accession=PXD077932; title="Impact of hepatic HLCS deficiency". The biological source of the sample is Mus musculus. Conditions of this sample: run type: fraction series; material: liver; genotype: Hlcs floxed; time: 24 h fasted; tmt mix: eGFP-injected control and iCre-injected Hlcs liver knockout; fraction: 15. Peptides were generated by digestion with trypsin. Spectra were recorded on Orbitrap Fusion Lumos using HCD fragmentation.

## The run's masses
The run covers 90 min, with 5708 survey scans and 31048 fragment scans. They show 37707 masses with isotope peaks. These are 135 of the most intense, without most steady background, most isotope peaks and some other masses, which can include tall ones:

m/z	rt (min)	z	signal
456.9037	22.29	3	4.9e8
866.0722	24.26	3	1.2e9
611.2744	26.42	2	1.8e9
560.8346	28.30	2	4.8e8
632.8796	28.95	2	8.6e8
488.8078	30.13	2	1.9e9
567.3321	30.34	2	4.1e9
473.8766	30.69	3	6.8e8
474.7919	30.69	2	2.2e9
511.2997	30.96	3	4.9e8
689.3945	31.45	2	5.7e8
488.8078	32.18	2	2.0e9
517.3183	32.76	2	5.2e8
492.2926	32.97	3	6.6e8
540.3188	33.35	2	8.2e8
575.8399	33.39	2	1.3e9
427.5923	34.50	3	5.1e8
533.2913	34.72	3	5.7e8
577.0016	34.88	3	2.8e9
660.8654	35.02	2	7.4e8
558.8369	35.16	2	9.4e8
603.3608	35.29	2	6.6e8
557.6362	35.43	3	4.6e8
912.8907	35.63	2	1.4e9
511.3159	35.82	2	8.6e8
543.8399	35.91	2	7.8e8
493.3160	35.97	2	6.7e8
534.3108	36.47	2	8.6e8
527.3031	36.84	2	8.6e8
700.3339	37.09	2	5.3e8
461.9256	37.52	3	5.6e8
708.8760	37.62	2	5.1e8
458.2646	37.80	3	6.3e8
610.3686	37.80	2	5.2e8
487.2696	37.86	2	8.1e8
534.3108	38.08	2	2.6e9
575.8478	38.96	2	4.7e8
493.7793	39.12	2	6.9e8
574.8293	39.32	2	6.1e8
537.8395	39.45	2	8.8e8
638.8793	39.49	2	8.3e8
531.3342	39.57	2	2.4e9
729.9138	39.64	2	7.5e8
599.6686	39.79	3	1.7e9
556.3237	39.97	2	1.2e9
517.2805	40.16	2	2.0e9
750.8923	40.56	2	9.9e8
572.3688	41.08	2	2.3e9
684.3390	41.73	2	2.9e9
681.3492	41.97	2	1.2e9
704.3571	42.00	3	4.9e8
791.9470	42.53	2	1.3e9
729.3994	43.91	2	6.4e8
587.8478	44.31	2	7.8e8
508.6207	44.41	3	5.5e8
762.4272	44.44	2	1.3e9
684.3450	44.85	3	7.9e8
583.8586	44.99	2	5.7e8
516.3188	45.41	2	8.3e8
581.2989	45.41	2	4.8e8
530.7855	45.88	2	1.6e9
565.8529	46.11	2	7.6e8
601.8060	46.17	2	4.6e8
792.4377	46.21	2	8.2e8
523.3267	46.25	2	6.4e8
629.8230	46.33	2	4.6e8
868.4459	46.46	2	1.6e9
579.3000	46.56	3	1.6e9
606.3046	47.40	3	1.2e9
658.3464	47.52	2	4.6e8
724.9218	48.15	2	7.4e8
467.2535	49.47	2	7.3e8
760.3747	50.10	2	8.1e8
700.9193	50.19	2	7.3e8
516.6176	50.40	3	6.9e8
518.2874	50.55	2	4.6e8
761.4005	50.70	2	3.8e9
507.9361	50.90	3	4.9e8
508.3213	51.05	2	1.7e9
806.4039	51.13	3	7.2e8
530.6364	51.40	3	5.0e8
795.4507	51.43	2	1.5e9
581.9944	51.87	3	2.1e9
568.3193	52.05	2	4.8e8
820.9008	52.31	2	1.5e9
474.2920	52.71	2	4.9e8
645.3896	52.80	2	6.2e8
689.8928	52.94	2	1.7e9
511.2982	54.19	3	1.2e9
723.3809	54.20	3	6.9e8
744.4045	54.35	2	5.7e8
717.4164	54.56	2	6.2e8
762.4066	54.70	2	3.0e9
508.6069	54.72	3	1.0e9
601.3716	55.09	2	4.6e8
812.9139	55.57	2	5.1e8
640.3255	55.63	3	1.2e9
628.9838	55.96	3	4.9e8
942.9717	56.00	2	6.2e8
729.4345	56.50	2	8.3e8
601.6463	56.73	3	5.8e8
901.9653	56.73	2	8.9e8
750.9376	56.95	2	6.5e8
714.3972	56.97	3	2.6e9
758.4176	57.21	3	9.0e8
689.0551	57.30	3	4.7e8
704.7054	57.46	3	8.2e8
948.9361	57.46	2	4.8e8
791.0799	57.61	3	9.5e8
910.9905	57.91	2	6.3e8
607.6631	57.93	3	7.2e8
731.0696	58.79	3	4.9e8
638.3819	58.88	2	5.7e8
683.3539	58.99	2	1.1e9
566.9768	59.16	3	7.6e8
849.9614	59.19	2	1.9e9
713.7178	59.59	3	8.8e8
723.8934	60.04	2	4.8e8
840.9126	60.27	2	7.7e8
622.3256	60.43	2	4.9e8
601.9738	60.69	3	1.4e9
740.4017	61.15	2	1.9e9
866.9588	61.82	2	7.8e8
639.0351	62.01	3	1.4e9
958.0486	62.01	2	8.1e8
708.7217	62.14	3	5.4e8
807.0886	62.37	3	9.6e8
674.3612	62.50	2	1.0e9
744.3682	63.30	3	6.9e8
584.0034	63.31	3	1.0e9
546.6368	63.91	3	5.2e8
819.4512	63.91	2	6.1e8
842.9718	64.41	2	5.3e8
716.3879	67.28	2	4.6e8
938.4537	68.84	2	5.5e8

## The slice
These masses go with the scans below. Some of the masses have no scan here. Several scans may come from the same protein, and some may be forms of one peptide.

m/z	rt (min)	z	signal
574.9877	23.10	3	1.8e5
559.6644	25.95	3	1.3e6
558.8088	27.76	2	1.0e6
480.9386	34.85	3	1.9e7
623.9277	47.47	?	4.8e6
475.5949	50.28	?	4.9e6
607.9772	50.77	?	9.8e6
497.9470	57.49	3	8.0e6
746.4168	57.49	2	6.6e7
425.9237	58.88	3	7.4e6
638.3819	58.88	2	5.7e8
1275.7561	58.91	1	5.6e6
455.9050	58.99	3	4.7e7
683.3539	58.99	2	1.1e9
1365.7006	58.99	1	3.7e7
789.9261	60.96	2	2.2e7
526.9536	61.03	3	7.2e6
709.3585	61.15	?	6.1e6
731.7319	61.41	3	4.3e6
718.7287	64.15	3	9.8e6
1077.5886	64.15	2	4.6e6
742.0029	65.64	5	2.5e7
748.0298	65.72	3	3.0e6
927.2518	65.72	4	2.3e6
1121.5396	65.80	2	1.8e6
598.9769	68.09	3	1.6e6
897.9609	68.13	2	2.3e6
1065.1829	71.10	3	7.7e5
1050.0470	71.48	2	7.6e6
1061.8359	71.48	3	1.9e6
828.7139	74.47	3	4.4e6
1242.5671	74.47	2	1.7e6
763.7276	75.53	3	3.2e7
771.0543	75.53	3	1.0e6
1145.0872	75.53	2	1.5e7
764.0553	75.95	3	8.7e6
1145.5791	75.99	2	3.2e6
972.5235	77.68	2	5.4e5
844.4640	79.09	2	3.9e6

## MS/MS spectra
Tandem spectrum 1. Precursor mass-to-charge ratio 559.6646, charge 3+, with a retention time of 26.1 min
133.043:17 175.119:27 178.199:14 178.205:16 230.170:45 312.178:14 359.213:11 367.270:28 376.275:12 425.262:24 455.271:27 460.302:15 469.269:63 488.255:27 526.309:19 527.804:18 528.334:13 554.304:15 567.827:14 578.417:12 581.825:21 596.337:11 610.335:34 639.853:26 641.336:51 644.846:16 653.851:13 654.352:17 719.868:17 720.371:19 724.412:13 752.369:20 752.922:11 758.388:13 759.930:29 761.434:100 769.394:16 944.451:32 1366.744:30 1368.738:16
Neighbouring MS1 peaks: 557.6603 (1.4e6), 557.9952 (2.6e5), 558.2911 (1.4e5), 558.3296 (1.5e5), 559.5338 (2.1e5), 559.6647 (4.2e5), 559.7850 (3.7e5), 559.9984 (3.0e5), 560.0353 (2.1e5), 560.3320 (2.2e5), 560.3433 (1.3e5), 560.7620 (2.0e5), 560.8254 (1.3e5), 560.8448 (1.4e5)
Ion assignments: [(230.170, "whole tag"), (367.270, "y2++"), (376.275, "y1"), (460.302, "y4++"), (758.388, "b5"), (944.451, "b7")]
Likeliest peptide: [TMT6plex]-AEQAEADK[TMT6plex]K[TMT6plex]
Estimated confidence: 0.85
From: Tropomyosin alpha-1 chain (Tpm1, P58771) (or a close relative)
Probable second peptide in the scan: [TMT6plex]-EEPRPVPQGSC[Carbamidomethyl]QSELHR, 4+, precursor 559.53. Ions: y1 175.119, y2 312.178, y3 425.262, b2 488.255, y4 554.304, y5 641.336, y6 769.394

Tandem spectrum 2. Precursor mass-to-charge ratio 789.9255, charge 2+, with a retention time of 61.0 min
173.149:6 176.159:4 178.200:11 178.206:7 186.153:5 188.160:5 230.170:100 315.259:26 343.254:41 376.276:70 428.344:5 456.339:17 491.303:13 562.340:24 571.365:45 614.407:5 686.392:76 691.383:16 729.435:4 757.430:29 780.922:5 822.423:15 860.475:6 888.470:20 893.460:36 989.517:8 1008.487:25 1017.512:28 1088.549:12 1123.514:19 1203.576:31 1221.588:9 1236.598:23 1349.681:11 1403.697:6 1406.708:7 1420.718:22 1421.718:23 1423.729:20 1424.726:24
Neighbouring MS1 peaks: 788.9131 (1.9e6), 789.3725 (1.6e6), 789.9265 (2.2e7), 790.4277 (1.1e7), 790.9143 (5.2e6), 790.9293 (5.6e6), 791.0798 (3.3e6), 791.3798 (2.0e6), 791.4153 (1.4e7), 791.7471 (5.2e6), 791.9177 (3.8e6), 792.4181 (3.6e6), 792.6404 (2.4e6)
Ion assignments: [(230.170, "whole tag"), (315.259, "a1"), (343.254, "b1"), (376.276, "y1"), (428.344, "a2"), (456.339, "b2"), (491.303, "y2"), (562.340, "y3"), (571.365, "b3"), (686.392, "b4"), (691.383, "y4"), (729.435, "a5"), (757.430, "b5"), (780.922, "precursor-H2O++"), (822.423, "y5"), (860.475, "a6"), (888.470, "b6"), (893.460, "y6"), (989.517, "a7"), (1008.487, "y7"), (1017.512, "b7"), (1088.549, "b8"), (1123.514, "y8"), (1203.576, "b9"), (1236.598, "y9")]
Likeliest peptide: [TMT6plex]-LLDDAMEADK[TMT6plex]
Estimated confidence: 0.99
From: Glyoxalase domain-containing protein 4 (Glod4, Q9CPV4)

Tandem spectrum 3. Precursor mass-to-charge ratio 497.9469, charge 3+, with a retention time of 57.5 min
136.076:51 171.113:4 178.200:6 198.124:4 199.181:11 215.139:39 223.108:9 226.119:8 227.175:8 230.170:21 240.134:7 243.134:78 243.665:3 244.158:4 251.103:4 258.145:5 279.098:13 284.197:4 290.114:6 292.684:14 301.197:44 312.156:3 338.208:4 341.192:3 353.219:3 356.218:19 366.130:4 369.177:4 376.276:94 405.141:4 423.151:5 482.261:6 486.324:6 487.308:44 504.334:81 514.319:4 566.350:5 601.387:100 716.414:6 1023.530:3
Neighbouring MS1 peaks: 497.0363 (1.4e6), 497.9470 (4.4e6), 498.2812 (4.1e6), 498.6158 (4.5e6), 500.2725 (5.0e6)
Ion assignments: [(136.076, "immonium Y"), (171.113, "int(LG)"), (198.124, "int(PQ-CO)"), (199.181, "int(LL-CO)"), (215.139, "a2"), (223.108, "int(SY-CO)"), (226.119, "int(PQ)"), (227.175, "int(LL)"), (230.170, "whole tag"), (240.134, "int(LGS-H2O)"), (243.134, "b2"), (244.158, "y2-NH3++"), (251.103, "int(SY)"), (258.145, "int(LGS)"), (279.098, "int(YD)"), (284.197, "int(LLG)"), (292.684, "y3-NH3++"), (301.197, "y3++"), (338.208, "b3-H2O"), (356.218, "b3"), (366.130, "int(SYD)"), (376.276, "y1"), (423.151, "int(GSYD)"), (486.324, "y2-H2O"), (487.308, "y2-NH3"), (504.334, "y2"), (601.387, "y3"), (716.414, "y4"), (1023.530, "y7")]
Likeliest peptide: IELLGSYDPQK[TMT6plex]
Estimated confidence: 0.99
From: Low molecular weight phosphotyrosine protein phosphatase (Acp1, Q9D358)

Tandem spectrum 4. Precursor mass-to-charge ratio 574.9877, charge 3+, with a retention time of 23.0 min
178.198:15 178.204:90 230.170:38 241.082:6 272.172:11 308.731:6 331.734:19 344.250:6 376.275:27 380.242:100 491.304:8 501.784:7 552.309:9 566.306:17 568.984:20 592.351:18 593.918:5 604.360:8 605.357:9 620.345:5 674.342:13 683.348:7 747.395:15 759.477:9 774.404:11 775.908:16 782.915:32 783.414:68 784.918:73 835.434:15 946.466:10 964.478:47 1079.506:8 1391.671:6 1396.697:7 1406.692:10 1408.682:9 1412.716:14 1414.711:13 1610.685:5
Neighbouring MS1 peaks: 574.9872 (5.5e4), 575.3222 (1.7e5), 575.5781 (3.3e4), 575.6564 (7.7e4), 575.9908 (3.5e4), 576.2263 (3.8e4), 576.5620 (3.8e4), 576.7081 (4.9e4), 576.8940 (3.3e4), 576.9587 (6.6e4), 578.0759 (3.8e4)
Ion assignments: [(230.170, "whole tag"), (376.275, "y1"), (380.242, "b3++"), (501.784, "b5++"), (566.306, "b6++"), (568.984, "precursor-H2O+++"), (592.351, "y3"), (674.342, "b8++"), (759.477, "b3"), (835.434, "y5"), (946.466, "y6-H2O"), (964.478, "y6"), (1079.506, "y7")]
Likeliest peptide: [TMT6plex]-GK[TMT6plex]N[Deamidated]ENESEK[TMT6plex]
Estimated confidence: 0.99
From: Eukaryotic translation initiation factor 1A (Eif1a, Q60872) (or a close relative)

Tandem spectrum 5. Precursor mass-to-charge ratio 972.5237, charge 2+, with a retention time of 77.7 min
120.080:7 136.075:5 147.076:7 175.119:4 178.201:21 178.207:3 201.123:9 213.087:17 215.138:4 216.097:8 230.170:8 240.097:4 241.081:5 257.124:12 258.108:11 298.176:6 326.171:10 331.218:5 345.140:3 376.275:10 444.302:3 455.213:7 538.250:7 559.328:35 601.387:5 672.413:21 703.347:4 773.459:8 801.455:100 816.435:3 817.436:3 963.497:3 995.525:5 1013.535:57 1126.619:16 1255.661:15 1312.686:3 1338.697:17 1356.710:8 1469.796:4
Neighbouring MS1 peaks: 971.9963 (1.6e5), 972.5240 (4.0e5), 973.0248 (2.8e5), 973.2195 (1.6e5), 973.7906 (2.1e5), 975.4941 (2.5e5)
Ion assignments: [(147.076, "y1"), (201.123, "int(LS)"), (213.087, "int(PD)"), (215.138, "int(TL)"), (216.097, "int(SQ)"), (230.170, "whole tag"), (257.124, "y2-H2O"), (258.108, "y2-NH3"), (326.171, "int(PDI)"), (331.218, "b1"), (345.140, "y3-NH3"), (444.302, "b2"), (455.213, "int(DIEP)"), (559.328, "b3"), (672.413, "b4"), (773.459, "a5"), (801.455, "b5"), (995.525, "b7-H2O"), (1013.535, "b7"), (1126.619, "b8"), (1255.661, "b9"), (1338.697, "b10-H2O"), (1356.710, "b10"), (1469.796, "b11")]
Likeliest peptide: [TMT6plex]-TIDIEPDIETLLSQQ
Estimated confidence: 0.99
From: Glutathione peroxidase 1 (Gpx1, P11352)

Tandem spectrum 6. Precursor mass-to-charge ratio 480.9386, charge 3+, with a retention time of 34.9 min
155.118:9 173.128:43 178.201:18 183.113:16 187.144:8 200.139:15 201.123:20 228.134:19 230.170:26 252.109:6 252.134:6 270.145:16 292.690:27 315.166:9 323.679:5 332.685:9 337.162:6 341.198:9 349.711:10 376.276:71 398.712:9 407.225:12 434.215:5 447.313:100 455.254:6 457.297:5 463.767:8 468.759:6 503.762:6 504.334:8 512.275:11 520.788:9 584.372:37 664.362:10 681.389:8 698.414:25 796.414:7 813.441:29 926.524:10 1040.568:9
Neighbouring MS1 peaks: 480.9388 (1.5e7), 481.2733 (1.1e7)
Ion assignments: [(173.128, "a2"), (183.113, "b2-H2O"), (200.139, "int(LN-CO)"), (201.123, "b2"), (228.134, "int(LN)"), (230.170, "whole tag"), (252.109, "int(NH)"), (270.145, "b3-H2O"), (292.690, "y3++"), (315.166, "int(SLN)"), (341.198, "y4-NH3++"), (349.711, "y4++"), (376.276, "y1"), (398.712, "y5-NH3++"), (407.225, "y5++"), (447.313, "y2"), (455.254, "y6-NH3++"), (463.767, "y6++"), (512.275, "y7-NH3++"), (520.788, "y7++"), (584.372, "y3"), (664.362, "y10++"), (681.389, "y4-NH3"), (698.414, "y4"), (796.414, "y5-NH3"), (813.441, "y5"), (926.524, "y6"), (1040.568, "y7")]
Likeliest peptide: LSSLNLDNHAK[TMT6plex]
Estimated confidence: 0.99
From: Small ribosomal subunit protein mS35 (Mrps35, Q8BJZ4)

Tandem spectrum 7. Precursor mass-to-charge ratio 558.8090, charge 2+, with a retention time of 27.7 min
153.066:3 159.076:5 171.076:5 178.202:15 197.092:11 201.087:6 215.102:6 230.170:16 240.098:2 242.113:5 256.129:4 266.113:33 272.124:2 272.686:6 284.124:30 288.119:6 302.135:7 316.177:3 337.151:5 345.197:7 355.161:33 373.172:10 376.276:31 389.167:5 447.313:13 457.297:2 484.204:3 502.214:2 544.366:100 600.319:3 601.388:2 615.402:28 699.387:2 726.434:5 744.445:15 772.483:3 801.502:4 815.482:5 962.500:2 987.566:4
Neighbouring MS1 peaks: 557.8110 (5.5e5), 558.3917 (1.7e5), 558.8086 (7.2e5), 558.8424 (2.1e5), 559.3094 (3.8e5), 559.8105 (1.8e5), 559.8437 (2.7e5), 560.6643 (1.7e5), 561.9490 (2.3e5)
Ion assignments: [(159.076, "int(SA)"), (197.092, "b2-H2O"), (201.087, "int(AE)"), (215.102, "b2"), (230.170, "whole tag"), (272.124, "int(AEA)"), (284.124, "b3-H2O"), (288.119, "int(SAE)"), (302.135, "b3"), (355.161, "b4-H2O"), (373.172, "b4"), (376.276, "y1"), (389.167, "int(TSAE)"), (447.313, "y2"), (484.204, "b5-H2O"), (502.214, "b5"), (544.366, "y3"), (615.402, "y4"), (726.434, "y5-H2O"), (744.445, "y5"), (815.482, "y6")]
Likeliest peptide: [Acetyl]-ATSAEAPAK[TMT6plex]
Estimated confidence: 0.99
From: KRR1 small subunit processome component homolog (Krr1, Q8BGA5)

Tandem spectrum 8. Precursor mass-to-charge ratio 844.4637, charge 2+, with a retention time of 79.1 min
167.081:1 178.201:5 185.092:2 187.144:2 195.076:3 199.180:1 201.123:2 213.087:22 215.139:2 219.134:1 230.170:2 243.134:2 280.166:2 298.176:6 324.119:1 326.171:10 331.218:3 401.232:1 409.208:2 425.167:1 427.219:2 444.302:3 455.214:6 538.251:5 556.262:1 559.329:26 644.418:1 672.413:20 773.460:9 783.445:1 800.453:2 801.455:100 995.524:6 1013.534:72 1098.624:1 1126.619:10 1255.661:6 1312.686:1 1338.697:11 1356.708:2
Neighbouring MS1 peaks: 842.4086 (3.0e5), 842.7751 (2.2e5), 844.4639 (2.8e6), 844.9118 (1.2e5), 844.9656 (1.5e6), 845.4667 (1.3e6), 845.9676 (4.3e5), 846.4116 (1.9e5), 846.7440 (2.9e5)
Against scan 5, this peptide measures about 256.12 Da lighter. Recurring here: scan 5's b2, b3, b4, b5, b7, b8, b9 and b10.
Ion assignments: [(185.092, "int(PD-CO)"), (187.144, "int(TL-CO)"), (201.123, "y2-H2O"), (213.087, "int(PD)"), (215.139, "int(TL)"), (219.134, "y2"), (230.170, "whole tag"), (243.134, "int(IE)"), (326.171, "int(PDI)"), (331.218, "b1"), (444.302, "b2"), (455.214, "int(DIEP)"), (556.262, "int(PDIET)"), (559.329, "b3"), (644.418, "a4"), (672.413, "b4"), (773.460, "a5"), (783.445, "b5-H2O"), (801.455, "b5"), (995.524, "b7-H2O"), (1013.534, "b7"), (1098.624, "a8"), (1126.619, "b8"), (1255.661, "b9"), (1338.697, "b10-H2O"), (1356.708, "b10")]
Likeliest peptide: [TMT6plex]-TIDIEPDIETLLS
Estimated confidence: 0.99
From: Glutathione peroxidase 1 (Gpx1, P11352)

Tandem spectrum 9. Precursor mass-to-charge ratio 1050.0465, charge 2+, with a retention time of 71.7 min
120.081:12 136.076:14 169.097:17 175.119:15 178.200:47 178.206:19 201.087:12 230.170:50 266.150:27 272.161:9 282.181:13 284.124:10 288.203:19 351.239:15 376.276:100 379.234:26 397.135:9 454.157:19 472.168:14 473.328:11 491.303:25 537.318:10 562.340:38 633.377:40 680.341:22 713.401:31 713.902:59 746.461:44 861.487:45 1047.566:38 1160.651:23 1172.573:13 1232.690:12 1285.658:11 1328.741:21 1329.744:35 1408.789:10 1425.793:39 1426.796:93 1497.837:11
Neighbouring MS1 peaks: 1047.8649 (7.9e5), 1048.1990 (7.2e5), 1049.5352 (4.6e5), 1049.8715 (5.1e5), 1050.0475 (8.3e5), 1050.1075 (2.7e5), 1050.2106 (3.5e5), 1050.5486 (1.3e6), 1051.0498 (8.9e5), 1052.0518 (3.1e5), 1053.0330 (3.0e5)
Ion assignments: nothing assigned
Likeliest peptide: not identified

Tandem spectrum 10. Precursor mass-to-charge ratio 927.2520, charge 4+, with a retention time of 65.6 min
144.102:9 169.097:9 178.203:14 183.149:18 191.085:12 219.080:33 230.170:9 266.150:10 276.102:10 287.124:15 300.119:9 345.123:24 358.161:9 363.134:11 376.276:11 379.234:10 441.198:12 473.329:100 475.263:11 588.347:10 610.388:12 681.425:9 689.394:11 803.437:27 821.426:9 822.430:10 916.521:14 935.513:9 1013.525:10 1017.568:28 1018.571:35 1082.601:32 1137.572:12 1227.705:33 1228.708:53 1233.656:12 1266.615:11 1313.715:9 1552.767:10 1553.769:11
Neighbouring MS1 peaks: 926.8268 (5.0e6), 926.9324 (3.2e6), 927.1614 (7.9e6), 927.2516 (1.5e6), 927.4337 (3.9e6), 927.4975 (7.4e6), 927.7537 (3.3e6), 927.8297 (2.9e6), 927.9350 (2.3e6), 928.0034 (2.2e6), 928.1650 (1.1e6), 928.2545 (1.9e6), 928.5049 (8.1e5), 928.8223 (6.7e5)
Ion assignments: [(191.085, "a2"), (219.080, "b2"), (230.170, "whole tag"), (266.150, "int(PPA)"), (276.102, "b3"), (345.123, "b4-H2O"), (363.134, "b4"), (376.276, "y1"), (379.234, "int(PPAL)"), (473.329, "y2"), (610.388, "y3"), (681.425, "y4"), (1017.568, "y25+++"), (1137.572, "b21++")]
Likeliest peptide: M[Oxidation]AGSVPPALQLQDLTALEERHPDLVVEVAHPK[TMT6plex]
Estimated confidence: 0.90
From: Aspartate dehydrogenase domain-containing protein (Aspdh, Q9DCQ2)

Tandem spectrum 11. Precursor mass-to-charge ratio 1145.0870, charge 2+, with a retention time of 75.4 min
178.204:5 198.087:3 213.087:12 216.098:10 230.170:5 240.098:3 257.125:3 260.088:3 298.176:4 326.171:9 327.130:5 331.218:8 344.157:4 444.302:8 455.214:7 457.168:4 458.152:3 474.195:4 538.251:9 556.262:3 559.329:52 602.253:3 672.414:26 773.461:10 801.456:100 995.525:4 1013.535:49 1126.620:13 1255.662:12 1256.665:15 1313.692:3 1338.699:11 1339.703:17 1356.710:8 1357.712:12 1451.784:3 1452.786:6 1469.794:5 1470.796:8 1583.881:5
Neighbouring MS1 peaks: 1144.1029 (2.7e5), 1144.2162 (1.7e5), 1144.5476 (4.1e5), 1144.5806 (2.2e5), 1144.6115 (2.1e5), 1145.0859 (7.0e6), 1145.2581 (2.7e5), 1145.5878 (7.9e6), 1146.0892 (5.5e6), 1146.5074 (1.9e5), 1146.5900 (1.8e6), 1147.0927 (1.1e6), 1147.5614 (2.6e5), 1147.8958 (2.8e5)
Compared with scan 5, this peptide measures about 345.13 Da heavier. Shared peaks include scan 5's b3, b4, b5, b7, b8, b9, b10 and b11.
Ion assignments: [(198.087, "int(SQ-H2O)"), (213.087, "int(PD)"), (216.098, "int(SQ)"), (230.170, "whole tag"), (257.125, "int(QQ)"), (260.088, "y3-NH3"), (326.171, "int(PDI)"), (331.218, "b1"), (344.157, "int(SQQ)"), (444.302, "b2"), (455.214, "int(DIEP)"), (474.195, "y5-H2O"), (556.262, "int(PDIET)"), (559.329, "b3"), (602.253, "y6-H2O"), (672.414, "b4"), (773.461, "a5"), (801.456, "b5"), (995.525, "b7-H2O"), (1013.535, "b7"), (1126.620, "b8"), (1255.662, "b9"), (1256.665, "b9 M+1"), (1338.699, "b10-H2O"), (1339.703, "b10-H2O M+1"), (1356.710, "b10"), (1357.712, "b10 M+1"), (1451.784, "b11-H2O"), (1452.786, "b11-H2O M+1"), (1469.794, "b11"), (1470.796, "b11 M+1")]
Likeliest peptide: [TMT6plex]-TIDIEPDIETLLSQQSGNS
Estimated confidence: 0.99
From: Glutathione peroxidase 1 (Gpx1, P11352)

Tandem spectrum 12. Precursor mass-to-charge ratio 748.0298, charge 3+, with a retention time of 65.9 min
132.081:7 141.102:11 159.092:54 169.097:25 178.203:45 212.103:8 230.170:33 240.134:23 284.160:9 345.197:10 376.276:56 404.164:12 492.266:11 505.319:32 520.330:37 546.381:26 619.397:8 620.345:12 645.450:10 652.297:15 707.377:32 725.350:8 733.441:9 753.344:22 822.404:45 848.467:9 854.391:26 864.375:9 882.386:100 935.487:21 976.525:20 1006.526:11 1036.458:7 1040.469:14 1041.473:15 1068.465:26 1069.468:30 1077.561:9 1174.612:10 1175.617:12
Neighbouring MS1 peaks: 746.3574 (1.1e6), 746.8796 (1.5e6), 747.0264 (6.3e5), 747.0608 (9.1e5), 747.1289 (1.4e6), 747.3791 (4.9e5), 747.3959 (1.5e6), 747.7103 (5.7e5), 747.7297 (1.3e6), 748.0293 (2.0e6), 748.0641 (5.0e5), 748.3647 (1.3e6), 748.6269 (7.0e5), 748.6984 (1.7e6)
Ion assignments: [(141.102, "int(PA-CO)"), (159.092, "immonium W"), (169.097, "int(PA)"), (230.170, "whole tag"), (240.134, "int(PAA)"), (345.197, "b1"), (376.276, "y1"), (492.266, "b2"), (505.319, "y2"), (620.345, "y3"), (652.297, "b3"), (707.377, "y4"), (725.350, "a4"), (753.344, "b4"), (822.404, "y5"), (854.391, "a5"), (864.375, "b5-H2O"), (882.386, "b5"), (935.487, "y6"), (1006.526, "y7"), (1040.469, "a6"), (1041.473, "a6 M+1"), (1068.465, "b6"), (1069.468, "b6 M+1"), (1077.561, "y8"), (1174.612, "y9"), (1175.617, "y9 M+1")]
Likeliest peptide: [TMT6plex]-DFC[Carbamidomethyl]TEWPAALDSDEK[TMT6plex]
Estimated confidence: 0.99
From: Small ribosomal subunit protein mS35 (Mrps35, Q8BJZ4)

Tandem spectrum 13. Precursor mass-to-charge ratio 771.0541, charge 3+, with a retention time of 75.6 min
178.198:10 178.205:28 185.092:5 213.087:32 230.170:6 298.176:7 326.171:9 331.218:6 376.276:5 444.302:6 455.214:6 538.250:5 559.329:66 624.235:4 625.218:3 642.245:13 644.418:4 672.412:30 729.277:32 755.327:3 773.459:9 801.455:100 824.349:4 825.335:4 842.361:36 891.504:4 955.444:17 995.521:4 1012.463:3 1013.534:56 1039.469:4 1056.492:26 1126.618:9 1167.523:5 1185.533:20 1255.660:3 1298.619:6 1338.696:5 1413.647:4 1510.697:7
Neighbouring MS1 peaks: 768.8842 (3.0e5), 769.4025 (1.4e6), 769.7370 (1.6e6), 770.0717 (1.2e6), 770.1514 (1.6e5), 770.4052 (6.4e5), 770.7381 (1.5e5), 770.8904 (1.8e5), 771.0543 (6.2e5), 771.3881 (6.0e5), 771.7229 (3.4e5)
Ion assignments: nothing assigned
Likeliest peptide: not identified

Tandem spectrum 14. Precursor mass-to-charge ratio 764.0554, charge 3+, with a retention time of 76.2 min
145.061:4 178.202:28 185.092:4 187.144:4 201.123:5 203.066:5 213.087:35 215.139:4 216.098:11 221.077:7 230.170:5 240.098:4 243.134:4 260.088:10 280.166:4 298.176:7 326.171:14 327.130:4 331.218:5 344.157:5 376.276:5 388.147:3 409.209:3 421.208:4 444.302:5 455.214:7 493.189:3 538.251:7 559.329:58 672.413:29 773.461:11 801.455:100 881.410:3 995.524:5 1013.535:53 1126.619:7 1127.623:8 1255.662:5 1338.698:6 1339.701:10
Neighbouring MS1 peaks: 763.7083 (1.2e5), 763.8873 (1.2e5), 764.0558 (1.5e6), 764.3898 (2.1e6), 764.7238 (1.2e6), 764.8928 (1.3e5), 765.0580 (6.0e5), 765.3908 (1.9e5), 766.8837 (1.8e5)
Relative to scan 11, the neutral mass is about 0.98 Da heavier. The peaks in common include scan 11's b1, b2, b3, b4, b5, b7, b8 and b9.
Ion assignments: [(145.061, "int(SG)"), (185.092, "int(PD-CO)"), (187.144, "int(TL-CO)"), (201.123, "int(LS)"), (203.066, "y2-H2O"), (213.087, "int(PD)"), (215.139, "int(TL)"), (216.098, "int(SQ)"), (221.077, "y2"), (230.170, "whole tag"), (243.134, "int(IE)"), (260.088, "y3-H2O"), (326.171, "int(PDI)"), (331.218, "b1"), (344.157, "int(SQQ)"), (388.147, "int(QSGN[Deamidated])"), (444.302, "b2"), (455.214, "int(DIEP)"), (493.189, "y5"), (559.329, "b3"), (672.413, "b4"), (773.461, "a5"), (801.455, "b5"), (995.524, "b7-H2O"), (1013.535, "b7"), (1126.619, "b8"), (1127.623, "b8 M+1"), (1255.662, "b9"), (1338.698, "b10-H2O")]
Likeliest peptide: [TMT6plex]-TIDIEPDIETLLSQQSGN[Deamidated]S
Estimated confidence: 0.95
From: Glutathione peroxidase 1 (Gpx1, P11352)

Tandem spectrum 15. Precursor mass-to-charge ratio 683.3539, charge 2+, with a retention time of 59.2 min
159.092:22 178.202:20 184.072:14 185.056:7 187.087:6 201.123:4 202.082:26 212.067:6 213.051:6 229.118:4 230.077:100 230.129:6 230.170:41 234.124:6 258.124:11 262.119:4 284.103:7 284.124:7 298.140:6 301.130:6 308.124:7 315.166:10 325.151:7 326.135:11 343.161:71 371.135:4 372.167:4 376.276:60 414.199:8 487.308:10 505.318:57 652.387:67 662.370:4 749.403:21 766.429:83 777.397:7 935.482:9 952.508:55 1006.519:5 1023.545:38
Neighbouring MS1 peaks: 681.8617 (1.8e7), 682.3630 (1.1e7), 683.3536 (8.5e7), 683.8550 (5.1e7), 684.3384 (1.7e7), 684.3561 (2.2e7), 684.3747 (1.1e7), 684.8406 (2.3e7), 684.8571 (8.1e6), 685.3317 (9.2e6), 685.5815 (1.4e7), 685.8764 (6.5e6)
Ion assignments: [(159.092, "immonium W"), (201.123, "int(DI-CO)"), (202.082, "a2"), (212.067, "b2-H2O"), (213.051, "b2-NH3"), (229.118, "int(DI)"), (230.077, "b2"), (230.129, "int(AW-CO)"), (230.170, "whole tag"), (234.124, "int(NF-CO)"), (258.124, "int(AW)"), (262.119, "int(NF)"), (301.130, "int(WN)"), (315.166, "a3"), (325.151, "b3-H2O"), (326.135, "b3-NH3"), (343.161, "b3"), (372.167, "int(AWN)"), (376.276, "y1"), (414.199, "b4"), (487.308, "y2-H2O"), (505.318, "y2"), (652.387, "y3"), (749.403, "y4-NH3"), (766.429, "y4"), (935.482, "y5-NH3"), (952.508, "y5"), (1006.519, "y6-NH3"), (1023.545, "y6")]
Likeliest peptide: NDIAWNFEK[TMT6plex]
Estimated confidence: 0.99
From: Glutathione peroxidase 1 (Gpx1, P11352)

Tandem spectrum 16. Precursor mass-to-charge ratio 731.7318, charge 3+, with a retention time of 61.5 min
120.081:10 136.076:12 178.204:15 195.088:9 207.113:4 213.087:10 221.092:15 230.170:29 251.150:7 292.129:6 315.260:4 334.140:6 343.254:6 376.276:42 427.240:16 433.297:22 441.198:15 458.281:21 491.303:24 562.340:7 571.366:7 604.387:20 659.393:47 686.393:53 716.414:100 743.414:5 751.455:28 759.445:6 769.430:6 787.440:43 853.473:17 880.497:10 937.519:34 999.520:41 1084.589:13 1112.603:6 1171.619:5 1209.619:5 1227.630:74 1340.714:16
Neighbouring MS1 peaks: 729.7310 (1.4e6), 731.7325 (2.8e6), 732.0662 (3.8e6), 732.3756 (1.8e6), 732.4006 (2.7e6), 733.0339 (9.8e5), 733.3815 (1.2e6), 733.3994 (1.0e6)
Ion assignments: [(195.088, "int(HG)"), (213.087, "int(PD)"), (230.170, "whole tag"), (251.150, "int(IH)"), (315.260, "a1"), (343.254, "b1"), (376.276, "y1"), (427.240, "y6++"), (433.297, "y2"), (441.198, "int(PDID)"), (458.281, "b2"), (562.340, "y3"), (571.366, "b3"), (659.393, "y4"), (686.393, "b4"), (716.414, "y5"), (759.445, "a5"), (769.430, "b5-H2O"), (787.440, "b5"), (853.473, "y6"), (999.520, "b7"), (1112.603, "b8"), (1209.619, "b9-H2O"), (1227.630, "b9"), (1340.714, "b10")]
Likeliest peptide: [TMT6plex]-LDIDTPDIDIHGPEGK[TMT6plex]
Estimated confidence: 0.99
From: AHNAK nucleoprotein (Ahnak, E9Q616)

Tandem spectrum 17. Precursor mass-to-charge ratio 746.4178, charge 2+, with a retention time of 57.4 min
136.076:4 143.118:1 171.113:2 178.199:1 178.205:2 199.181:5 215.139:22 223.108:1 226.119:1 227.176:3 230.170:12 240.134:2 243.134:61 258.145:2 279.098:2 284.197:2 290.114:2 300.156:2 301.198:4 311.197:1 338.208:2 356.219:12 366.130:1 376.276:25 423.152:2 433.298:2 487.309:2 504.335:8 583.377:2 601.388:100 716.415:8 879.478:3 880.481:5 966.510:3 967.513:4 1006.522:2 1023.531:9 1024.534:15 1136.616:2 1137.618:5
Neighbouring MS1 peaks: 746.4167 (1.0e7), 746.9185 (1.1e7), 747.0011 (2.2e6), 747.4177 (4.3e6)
Same neutral mass as scan 3, in a different charge state and at about the same time. Shared peaks include scan 3's b2, b3, y1, y2, y3, y4 and y7.
Ion assignments: [(136.076, "immonium Y"), (143.118, "int(LG-CO)"), (171.113, "int(LG)"), (199.181, "int(LL-CO)"), (215.139, "a2"), (226.119, "int(PQ)"), (227.176, "int(LL)"), (230.170, "whole tag"), (240.134, "int(LGS-H2O)"), (243.134, "b2"), (258.145, "int(LGS)"), (279.098, "int(YD)"), (284.197, "int(LLG)"), (338.208, "b3-H2O"), (356.219, "b3"), (366.130, "int(SYD)"), (376.276, "y1"), (423.152, "int(GSYD)"), (487.309, "y2-NH3"), (504.335, "y2"), (583.377, "y3-H2O"), (601.388, "y3"), (716.415, "y4"), (879.478, "y5"), (966.510, "y6"), (1023.531, "y7"), (1136.616, "y8")]
Likeliest peptide: IELLGSYDPQK[TMT6plex]
Estimated confidence: 0.99
From: Low molecular weight phosphotyrosine protein phosphatase (Acp1, Q9D358)

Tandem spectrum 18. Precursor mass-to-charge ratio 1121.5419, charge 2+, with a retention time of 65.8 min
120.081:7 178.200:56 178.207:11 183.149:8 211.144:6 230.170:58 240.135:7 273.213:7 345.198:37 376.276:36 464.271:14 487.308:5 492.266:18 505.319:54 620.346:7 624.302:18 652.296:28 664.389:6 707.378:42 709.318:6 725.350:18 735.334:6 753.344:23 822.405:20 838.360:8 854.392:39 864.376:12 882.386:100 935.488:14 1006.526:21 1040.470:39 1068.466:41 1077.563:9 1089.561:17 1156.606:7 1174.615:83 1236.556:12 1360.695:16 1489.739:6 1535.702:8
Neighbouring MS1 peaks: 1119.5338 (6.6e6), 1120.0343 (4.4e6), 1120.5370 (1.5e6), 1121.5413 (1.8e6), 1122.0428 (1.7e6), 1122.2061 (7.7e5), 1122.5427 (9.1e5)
Same neutral mass as scan 12, at another charge and at about the same time. Recurring here: scan 12's y2, y3, y4, y5, y6, y7, y8 and y9.
Ion assignments: [(120.081, "immonium F"), (230.170, "whole tag"), (240.135, "int(PAA)"), (345.198, "b1"), (376.276, "y1"), (464.271, "a2"), (487.308, "y2-H2O"), (492.266, "b2"), (505.319, "y2"), (620.346, "y3"), (624.302, "a3"), (652.296, "b3"), (707.378, "y4"), (725.350, "a4"), (735.334, "b4-H2O"), (753.344, "b4"), (822.405, "y5"), (854.392, "a5"), (864.376, "b5-H2O"), (882.386, "b5"), (935.488, "y6"), (1006.526, "y7"), (1040.470, "a6"), (1068.466, "b6"), (1077.563, "y8"), (1156.606, "y9-H2O"), (1174.615, "y9"), (1236.556, "b8"), (1360.695, "y10"), (1489.739, "y11"), (1535.702, "b11")]
Likeliest peptide: [TMT6plex]-DFC[Carbamidomethyl]TEWPAALDSDEK[TMT6plex]
Estimated confidence: 0.99
From: Small ribosomal subunit protein mS35 (Mrps35, Q8BJZ4)

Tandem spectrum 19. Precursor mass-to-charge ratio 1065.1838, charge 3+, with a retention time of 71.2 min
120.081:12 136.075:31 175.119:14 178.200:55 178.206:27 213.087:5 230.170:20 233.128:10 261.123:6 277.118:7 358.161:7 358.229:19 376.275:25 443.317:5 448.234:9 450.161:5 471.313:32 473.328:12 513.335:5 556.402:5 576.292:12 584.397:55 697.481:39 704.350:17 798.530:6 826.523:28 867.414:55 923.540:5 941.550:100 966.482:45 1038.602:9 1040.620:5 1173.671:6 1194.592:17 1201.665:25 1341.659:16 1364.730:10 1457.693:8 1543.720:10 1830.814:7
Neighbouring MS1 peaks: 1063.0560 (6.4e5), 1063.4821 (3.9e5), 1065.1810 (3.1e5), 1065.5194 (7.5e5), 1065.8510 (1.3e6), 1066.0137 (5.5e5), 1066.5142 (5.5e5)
Ion assignments: [(120.081, "immonium F"), (136.075, "immonium Y"), (175.119, "y1"), (213.087, "int(DP)"), (230.170, "whole tag"), (233.128, "int(PY-CO)"), (261.123, "int(PY)"), (277.118, "int(FE)"), (358.161, "int(IED)"), (358.229, "b1"), (443.317, "a2"), (448.234, "y3"), (450.161, "int(YGND)"), (471.313, "b2"), (556.402, "a3"), (576.292, "y4"), (584.397, "b3"), (697.481, "b4"), (704.350, "y5"), (798.530, "a5"), (826.523, "b5"), (867.414, "y6"), (923.540, "b6-H2O"), (941.550, "b6"), (966.482, "y7"), (1038.602, "b7"), (1173.671, "a8"), (1194.592, "y9"), (1201.665, "b8"), (1341.659, "y10"), (1364.730, "b9"), (1543.720, "y12")]
Likeliest peptide: [TMT6plex]-QLIIEDPYYGNDSDFEVVYQQC[Carbamidomethyl]LR
Estimated confidence: 0.99
From: Low molecular weight phosphotyrosine protein phosphatase (Acp1, Q9D358)

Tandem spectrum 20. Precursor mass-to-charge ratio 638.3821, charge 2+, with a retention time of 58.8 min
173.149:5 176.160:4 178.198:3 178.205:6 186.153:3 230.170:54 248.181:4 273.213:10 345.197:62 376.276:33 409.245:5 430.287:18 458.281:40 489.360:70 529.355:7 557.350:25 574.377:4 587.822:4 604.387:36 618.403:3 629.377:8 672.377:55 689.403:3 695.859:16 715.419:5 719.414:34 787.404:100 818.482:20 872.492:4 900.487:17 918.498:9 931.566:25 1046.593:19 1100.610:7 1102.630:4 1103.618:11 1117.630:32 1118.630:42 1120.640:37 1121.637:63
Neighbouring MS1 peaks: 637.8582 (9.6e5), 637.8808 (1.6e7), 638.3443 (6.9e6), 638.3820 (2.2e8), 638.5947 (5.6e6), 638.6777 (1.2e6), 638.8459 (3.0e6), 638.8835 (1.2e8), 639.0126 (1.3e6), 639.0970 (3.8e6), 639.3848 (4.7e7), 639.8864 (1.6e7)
Ion assignments: [(230.170, "whole tag"), (345.197, "b1"), (376.276, "y1"), (430.287, "a2"), (458.281, "b2"), (489.360, "y2"), (529.355, "a3"), (557.350, "b3"), (604.387, "y3"), (629.377, "precursor-H2O++"), (672.377, "b4"), (719.414, "y4"), (787.404, "b5"), (818.482, "y5"), (872.492, "a6"), (900.487, "b6"), (931.566, "y6")]
Likeliest peptide: [TMT6plex]-DLVDDLK[TMT6plex]
Estimated confidence: 0.99
From: Annexin A5 (Anxa5, P48036)

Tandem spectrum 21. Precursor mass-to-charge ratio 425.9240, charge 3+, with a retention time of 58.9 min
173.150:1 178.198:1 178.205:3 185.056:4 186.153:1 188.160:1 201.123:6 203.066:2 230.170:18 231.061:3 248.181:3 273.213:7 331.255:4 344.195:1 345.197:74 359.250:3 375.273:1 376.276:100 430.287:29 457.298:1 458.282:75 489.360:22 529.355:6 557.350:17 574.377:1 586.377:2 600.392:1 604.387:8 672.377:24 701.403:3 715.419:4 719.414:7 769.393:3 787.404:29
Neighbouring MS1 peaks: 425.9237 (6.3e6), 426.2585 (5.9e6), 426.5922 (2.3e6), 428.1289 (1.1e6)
The same neutral mass as scan 20, in a different charge state and at about the same time. Recurring here: that scan's b2, b3, b4, b5, y1, y2, y3 and y4.
Ion assignments: [(203.066, "int(DD-CO)"), (230.170, "whole tag"), (231.061, "int(DD)"), (345.197, "b1"), (359.250, "y1-NH3"), (376.276, "y1"), (430.287, "a2"), (458.282, "b2"), (489.360, "y2"), (529.355, "a3"), (557.350, "b3"), (586.377, "y3-H2O"), (604.387, "y3"), (672.377, "b4"), (701.403, "y4-H2O"), (719.414, "y4"), (769.393, "b5-H2O"), (787.404, "b5")]
Likeliest peptide: [TMT6plex]-DLVDDLK[TMT6plex]
Estimated confidence: 0.99
From: Annexin A5 (Anxa5, P48036)

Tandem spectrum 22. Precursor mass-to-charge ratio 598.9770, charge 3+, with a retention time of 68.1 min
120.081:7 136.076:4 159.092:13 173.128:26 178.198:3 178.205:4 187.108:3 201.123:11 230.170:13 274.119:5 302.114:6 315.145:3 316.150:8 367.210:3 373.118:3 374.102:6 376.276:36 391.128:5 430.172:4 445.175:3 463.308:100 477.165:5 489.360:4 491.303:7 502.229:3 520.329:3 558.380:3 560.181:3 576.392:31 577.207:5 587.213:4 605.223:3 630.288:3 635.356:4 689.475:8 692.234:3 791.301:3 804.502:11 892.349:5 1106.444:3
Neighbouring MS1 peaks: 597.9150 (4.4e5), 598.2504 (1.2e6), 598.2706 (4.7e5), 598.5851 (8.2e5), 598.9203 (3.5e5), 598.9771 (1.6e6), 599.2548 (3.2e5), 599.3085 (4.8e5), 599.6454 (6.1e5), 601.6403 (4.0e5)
Ion assignments: [(159.092, "immonium W"), (173.128, "a2"), (201.123, "b2"), (230.170, "whole tag"), (274.119, "int(DW-CO)"), (302.114, "int(DW)"), (315.145, "int(WQ)"), (316.150, "b3"), (376.276, "y1"), (391.128, "int(QM[Oxidation]D)"), (430.172, "int(DWQ)"), (463.308, "y2"), (477.165, "int(M[Oxidation]DVD)"), (502.229, "b4"), (558.380, "y3-H2O"), (576.392, "y3"), (577.207, "int(DWQM[Oxidation])"), (630.288, "b5"), (689.475, "y4"), (804.502, "y5"), (892.349, "b7"), (1106.444, "b9")]
Likeliest peptide: SLDWQM[Oxidation]DVDLLSK[TMT6plex]
Estimated confidence: 0.99
From: 26S proteasome non-ATPase regulatory subunit 6 (Psmd6, Q99JI4)

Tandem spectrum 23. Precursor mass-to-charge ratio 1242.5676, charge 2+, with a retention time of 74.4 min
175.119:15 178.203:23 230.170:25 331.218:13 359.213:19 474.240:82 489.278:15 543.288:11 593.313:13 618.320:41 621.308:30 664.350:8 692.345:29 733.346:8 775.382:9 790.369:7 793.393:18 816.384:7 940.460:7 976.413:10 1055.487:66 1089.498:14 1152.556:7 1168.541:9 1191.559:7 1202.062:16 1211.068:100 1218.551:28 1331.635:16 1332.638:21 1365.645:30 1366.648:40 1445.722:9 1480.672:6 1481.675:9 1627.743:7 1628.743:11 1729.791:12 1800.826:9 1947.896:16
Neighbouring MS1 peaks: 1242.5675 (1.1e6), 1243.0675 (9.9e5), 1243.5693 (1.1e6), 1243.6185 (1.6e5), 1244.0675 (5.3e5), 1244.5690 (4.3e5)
Ion assignments: [(175.119, "y1"), (230.170, "whole tag"), (331.218, "a1"), (359.213, "b1"), (474.240, "b2"), (489.278, "y4"), (593.313, "a3"), (618.320, "y5"), (621.308, "b3"), (664.350, "a4"), (692.345, "b4"), (733.346, "y6"), (775.382, "b5-H2O"), (793.393, "b5"), (816.384, "y7-CH4SO"), (940.460, "b6"), (976.413, "y8-CH4SO"), (1055.487, "b7"), (1089.498, "y9-CH4SO"), (1218.551, "b8"), (1331.635, "b9"), (1332.638, "b9 M+1"), (1365.645, "y11-CH4SO"), (1366.648, "y11-CH4SO M+1"), (1480.672, "y12-CH4SO"), (1481.675, "y12-CH4SO M+1"), (1627.743, "y13-CH4SO"), (1628.743, "y13-CH4SO M+1")]
Likeliest peptide: [TMT6plex]-EDFATFDYILC[Carbamidomethyl]M[Oxidation]DESNLR
Estimated confidence: 0.99
From: Low molecular weight phosphotyrosine protein phosphatase (Acp1, Q9D358)

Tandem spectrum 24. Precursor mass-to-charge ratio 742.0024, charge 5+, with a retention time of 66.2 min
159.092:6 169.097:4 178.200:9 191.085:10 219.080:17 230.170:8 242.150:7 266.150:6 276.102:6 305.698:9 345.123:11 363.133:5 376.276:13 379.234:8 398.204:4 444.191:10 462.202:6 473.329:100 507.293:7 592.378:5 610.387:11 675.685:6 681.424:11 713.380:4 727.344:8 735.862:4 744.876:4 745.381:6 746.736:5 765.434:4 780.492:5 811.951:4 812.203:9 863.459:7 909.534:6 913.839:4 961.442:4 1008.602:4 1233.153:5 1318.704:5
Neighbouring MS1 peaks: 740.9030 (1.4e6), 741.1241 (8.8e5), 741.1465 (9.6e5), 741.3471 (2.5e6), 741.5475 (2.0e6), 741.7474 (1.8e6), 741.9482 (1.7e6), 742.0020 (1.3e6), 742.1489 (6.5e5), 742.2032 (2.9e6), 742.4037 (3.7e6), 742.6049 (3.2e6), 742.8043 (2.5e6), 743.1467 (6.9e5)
Same neutral mass as scan 10, in a different charge state. The peaks in common include that scan's b2, b3, b4, y1, y2, y3 and y4.
Ion assignments: [(169.097, "int(PA)"), (191.085, "a2"), (219.080, "b2"), (230.170, "whole tag"), (242.150, "int(LQ)"), (266.150, "int(PPA)"), (276.102, "b3"), (305.698, "y3++"), (345.123, "b4-H2O"), (363.133, "b4"), (376.276, "y1"), (379.234, "int(PPAL)"), (398.204, "b5-CH4SO"), (444.191, "b5-H2O"), (462.202, "b5"), (473.329, "y2"), (507.293, "int(PPALQ)"), (592.378, "y3-H2O"), (610.387, "y3"), (681.424, "y4"), (727.344, "b8"), (780.492, "y5"), (909.534, "y6"), (1008.602, "y7")]
Likeliest peptide: M[Oxidation]AGSVPPALQLQDLTALEERHPDLVVEVAHPK[TMT6plex]
Estimated confidence: 0.90
From: Aspartate dehydrogenase domain-containing protein (Aspdh, Q9DCQ2)

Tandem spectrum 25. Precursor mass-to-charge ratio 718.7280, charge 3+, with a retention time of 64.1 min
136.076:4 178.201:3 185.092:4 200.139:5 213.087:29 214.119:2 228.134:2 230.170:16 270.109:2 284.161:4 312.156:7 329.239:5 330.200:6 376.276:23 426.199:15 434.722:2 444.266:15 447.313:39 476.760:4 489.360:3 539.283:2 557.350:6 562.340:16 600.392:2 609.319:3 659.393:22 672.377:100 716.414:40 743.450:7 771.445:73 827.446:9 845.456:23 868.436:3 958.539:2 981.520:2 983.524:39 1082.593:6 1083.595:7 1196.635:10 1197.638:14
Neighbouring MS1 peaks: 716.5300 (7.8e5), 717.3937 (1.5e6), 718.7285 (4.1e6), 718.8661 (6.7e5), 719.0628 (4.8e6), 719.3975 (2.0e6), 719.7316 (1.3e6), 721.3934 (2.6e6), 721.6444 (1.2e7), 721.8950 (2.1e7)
Ion assignments: [(185.092, "int(PD-CO)"), (200.139, "int(NI-CO)"), (213.087, "int(PD)"), (214.119, "int(VN)"), (228.134, "int(NI)"), (230.170, "whole tag"), (270.109, "int(GPD)"), (312.156, "int(DVP)"), (329.239, "b1"), (330.200, "y4++"), (376.276, "y1"), (426.199, "int(PDVN)"), (444.266, "b2"), (447.313, "y2"), (539.283, "int(PDVNI)"), (557.350, "b3"), (562.340, "y3"), (609.319, "y15+++"), (659.393, "y4"), (672.377, "b4"), (716.414, "y5"), (743.450, "a5"), (771.445, "b5"), (827.446, "y6-H2O"), (845.456, "y6"), (958.539, "y7"), (983.524, "b7"), (1082.593, "b8"), (1083.595, "b8 M+1"), (1196.635, "b9"), (1197.638, "b9 M+1")]
Likeliest peptide: [TMT6plex]-VDIDVPDVNIEGPDAK[TMT6plex]
Estimated confidence: 0.99
From: AHNAK nucleoprotein (Ahnak, E9Q616)

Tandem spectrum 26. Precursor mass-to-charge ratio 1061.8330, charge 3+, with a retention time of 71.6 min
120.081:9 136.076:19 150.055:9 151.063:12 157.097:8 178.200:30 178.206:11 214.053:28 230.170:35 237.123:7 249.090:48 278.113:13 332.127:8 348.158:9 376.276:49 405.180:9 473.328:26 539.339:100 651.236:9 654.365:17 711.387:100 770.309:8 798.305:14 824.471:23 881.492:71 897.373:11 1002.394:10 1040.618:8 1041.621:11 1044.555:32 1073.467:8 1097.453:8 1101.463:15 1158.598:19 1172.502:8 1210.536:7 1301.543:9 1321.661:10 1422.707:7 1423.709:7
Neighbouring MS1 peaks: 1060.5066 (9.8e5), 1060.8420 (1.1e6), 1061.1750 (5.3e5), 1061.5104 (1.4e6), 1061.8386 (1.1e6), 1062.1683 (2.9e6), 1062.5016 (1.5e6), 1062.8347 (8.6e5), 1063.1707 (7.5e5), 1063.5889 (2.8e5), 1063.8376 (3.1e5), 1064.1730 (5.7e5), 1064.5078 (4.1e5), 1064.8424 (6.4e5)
Ion assignments: [(120.081, "immonium F"), (136.076, "immonium Y"), (157.097, "int(VG)"), (230.170, "whole tag"), (249.090, "b2"), (278.113, "int(YN)"), (348.158, "b3"), (376.276, "y1"), (405.180, "b4"), (539.339, "y2"), (654.365, "y3"), (711.387, "y4"), (824.471, "y5"), (881.492, "y6"), (1044.555, "y7"), (1158.598, "y8"), (1321.661, "y9"), (1422.707, "y10"), (1423.709, "y10 M+1")]
Likeliest peptide: TM[Oxidation]VGFGPEDDHFVAELTYNYGIGDYK[TMT6plex]
Estimated confidence: 0.99
From: Glyoxalase domain-containing protein 4 (Glod4, Q9CPV4)

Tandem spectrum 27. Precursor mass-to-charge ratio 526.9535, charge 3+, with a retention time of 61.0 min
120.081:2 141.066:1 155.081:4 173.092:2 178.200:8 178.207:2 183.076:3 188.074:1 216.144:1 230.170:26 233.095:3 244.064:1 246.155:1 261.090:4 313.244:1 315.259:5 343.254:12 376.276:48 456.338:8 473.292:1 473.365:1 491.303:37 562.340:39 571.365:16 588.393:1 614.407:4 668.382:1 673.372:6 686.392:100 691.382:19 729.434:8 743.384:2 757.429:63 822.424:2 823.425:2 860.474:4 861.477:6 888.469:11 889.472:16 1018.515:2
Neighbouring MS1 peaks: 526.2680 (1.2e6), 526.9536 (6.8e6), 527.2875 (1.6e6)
The same neutral mass as scan 2, in a different charge state and at about the same time. Recurring here: scan 2's b4, b5, b6, y1, y2, y3, y4 and y5.
Ion assignments: [(230.170, "whole tag"), (233.095, "int(ME-CO)"), (246.155, "y2++"), (261.090, "int(ME)"), (315.259, "a1"), (343.254, "b1"), (376.276, "y1"), (456.338, "b2"), (473.292, "y2-H2O"), (491.303, "y2"), (562.340, "y3"), (571.365, "b3"), (668.382, "b4-H2O"), (673.372, "y4-H2O"), (686.392, "b4"), (691.382, "y4"), (729.434, "a5"), (757.429, "b5"), (822.424, "y5"), (860.474, "a6"), (888.469, "b6")]
Likeliest peptide: [TMT6plex]-LLDDAMEADK[TMT6plex]
Estimated confidence: 0.99
From: Glyoxalase domain-containing protein 4 (Glod4, Q9CPV4)

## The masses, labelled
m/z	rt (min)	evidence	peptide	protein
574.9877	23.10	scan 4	[TMT6plex]-GK[TMT6plex]N[Deamidated]ENESEK[TMT6plex]	Eif1a (or a close relative)
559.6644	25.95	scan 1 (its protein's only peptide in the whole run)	[TMT6plex]-AEQAEADK[TMT6plex]K[TMT6plex]	Tpm1 (or a close relative) (rests on one peptide)
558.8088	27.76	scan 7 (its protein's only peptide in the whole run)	[Acetyl]-ATSAEAPAK[TMT6plex]	Krr1 (rests on one peptide)
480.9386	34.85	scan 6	LSSLNLDNHAK[TMT6plex]	Mrps35
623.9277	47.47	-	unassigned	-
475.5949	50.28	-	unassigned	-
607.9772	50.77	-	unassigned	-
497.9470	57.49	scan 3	IELLGSYDPQK[TMT6plex]	Acp1
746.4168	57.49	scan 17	IELLGSYDPQK[TMT6plex]	Acp1
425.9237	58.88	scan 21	[TMT6plex]-DLVDDLK[TMT6plex]	Anxa5
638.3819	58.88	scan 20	[TMT6plex]-DLVDDLK[TMT6plex]	Anxa5
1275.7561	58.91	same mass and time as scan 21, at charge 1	[TMT6plex]-DLVDDLK[TMT6plex]	Anxa5
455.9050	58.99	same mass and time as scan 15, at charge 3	NDIAWNFEK[TMT6plex]	Gpx1
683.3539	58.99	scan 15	NDIAWNFEK[TMT6plex]	Gpx1
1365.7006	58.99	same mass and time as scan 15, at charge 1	NDIAWNFEK[TMT6plex]	Gpx1
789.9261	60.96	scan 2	[TMT6plex]-LLDDAMEADK[TMT6plex]	Glod4
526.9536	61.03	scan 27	[TMT6plex]-LLDDAMEADK[TMT6plex]	Glod4
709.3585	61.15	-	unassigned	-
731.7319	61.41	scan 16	[TMT6plex]-LDIDTPDIDIHGPEGK[TMT6plex]	Ahnak
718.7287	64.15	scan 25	[TMT6plex]-VDIDVPDVNIEGPDAK[TMT6plex]	Ahnak
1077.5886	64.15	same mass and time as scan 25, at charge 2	[TMT6plex]-VDIDVPDVNIEGPDAK[TMT6plex]	Ahnak
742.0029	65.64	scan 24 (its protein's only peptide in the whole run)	M[Oxidation]AGSVPPALQLQDLTALEERHPDLVVEVAHPK[TMT6plex]	Aspdh (rests on one peptide)
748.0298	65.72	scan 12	[TMT6plex]-DFC[Carbamidomethyl]TEWPAALDSDEK[TMT6plex]	Mrps35
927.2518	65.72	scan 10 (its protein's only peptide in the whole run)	M[Oxidation]AGSVPPALQLQDLTALEERHPDLVVEVAHPK[TMT6plex]	Aspdh (rests on one peptide)
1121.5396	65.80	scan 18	[TMT6plex]-DFC[Carbamidomethyl]TEWPAALDSDEK[TMT6plex]	Mrps35
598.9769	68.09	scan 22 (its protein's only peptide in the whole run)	SLDWQM[Oxidation]DVDLLSK[TMT6plex]	Psmd6 (rests on one peptide)
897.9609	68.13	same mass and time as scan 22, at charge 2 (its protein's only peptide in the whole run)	SLDWQM[Oxidation]DVDLLSK[TMT6plex]	Psmd6 (rests on one peptide)
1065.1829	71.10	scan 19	[TMT6plex]-QLIIEDPYYGNDSDFEVVYQQC[Carbamidomethyl]LR	Acp1
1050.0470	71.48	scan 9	unassigned	-
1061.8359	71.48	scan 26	TM[Oxidation]VGFGPEDDHFVAELTYNYGIGDYK[TMT6plex]	Glod4
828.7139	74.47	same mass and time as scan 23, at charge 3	[TMT6plex]-EDFATFDYILC[Carbamidomethyl]M[Oxidation]DESNLR	Acp1
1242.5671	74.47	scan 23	[TMT6plex]-EDFATFDYILC[Carbamidomethyl]M[Oxidation]DESNLR	Acp1
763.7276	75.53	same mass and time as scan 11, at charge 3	[TMT6plex]-TIDIEPDIETLLSQQSGNS	Gpx1
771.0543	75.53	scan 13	unassigned	-
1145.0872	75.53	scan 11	[TMT6plex]-TIDIEPDIETLLSQQSGNS	Gpx1
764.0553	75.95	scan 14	[TMT6plex]-TIDIEPDIETLLSQQSGN[Deamidated]S	Gpx1
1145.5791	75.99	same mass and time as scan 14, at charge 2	[TMT6plex]-TIDIEPDIETLLSQQSGN[Deamidated]S	Gpx1
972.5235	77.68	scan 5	[TMT6plex]-TIDIEPDIETLLSQQ	Gpx1
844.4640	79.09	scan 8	[TMT6plex]-TIDIEPDIETLLS	Gpx1

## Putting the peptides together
- Scans 2, 26 and 27: 2 peptides of Glyoxalase domain-containing protein 4 (Glod4, Q9CPV4). These scans cover residues 56-81 and 274-283 of its 298 residues.
- Scans 3, 17, 19 and 23: 3 peptides of Low molecular weight phosphotyrosine protein phosphatase (Acp1, Q9D358). These scans cover residues 81-98 and 114-148 of its 158 residues.
- Scans 5, 8, 11, 14 and 15: 4 peptides of Glutathione peroxidase 1 (Gpx1, P11352). These scans cover residues 156-164 and 183-201 of its 201 residues.
- Scans 6, 12 and 18: 2 peptides of Small ribosomal subunit protein mS35 (Mrps35, Q8BJZ4). These scans cover residues 125-139 and 174-184 of its 320 residues.
- Scans 16 and 25: 2 peptides of AHNAK nucleoprotein (Ahnak, E9Q616). These scans cover residues 1287-1302 and 4338-4353 of its 5656 residues.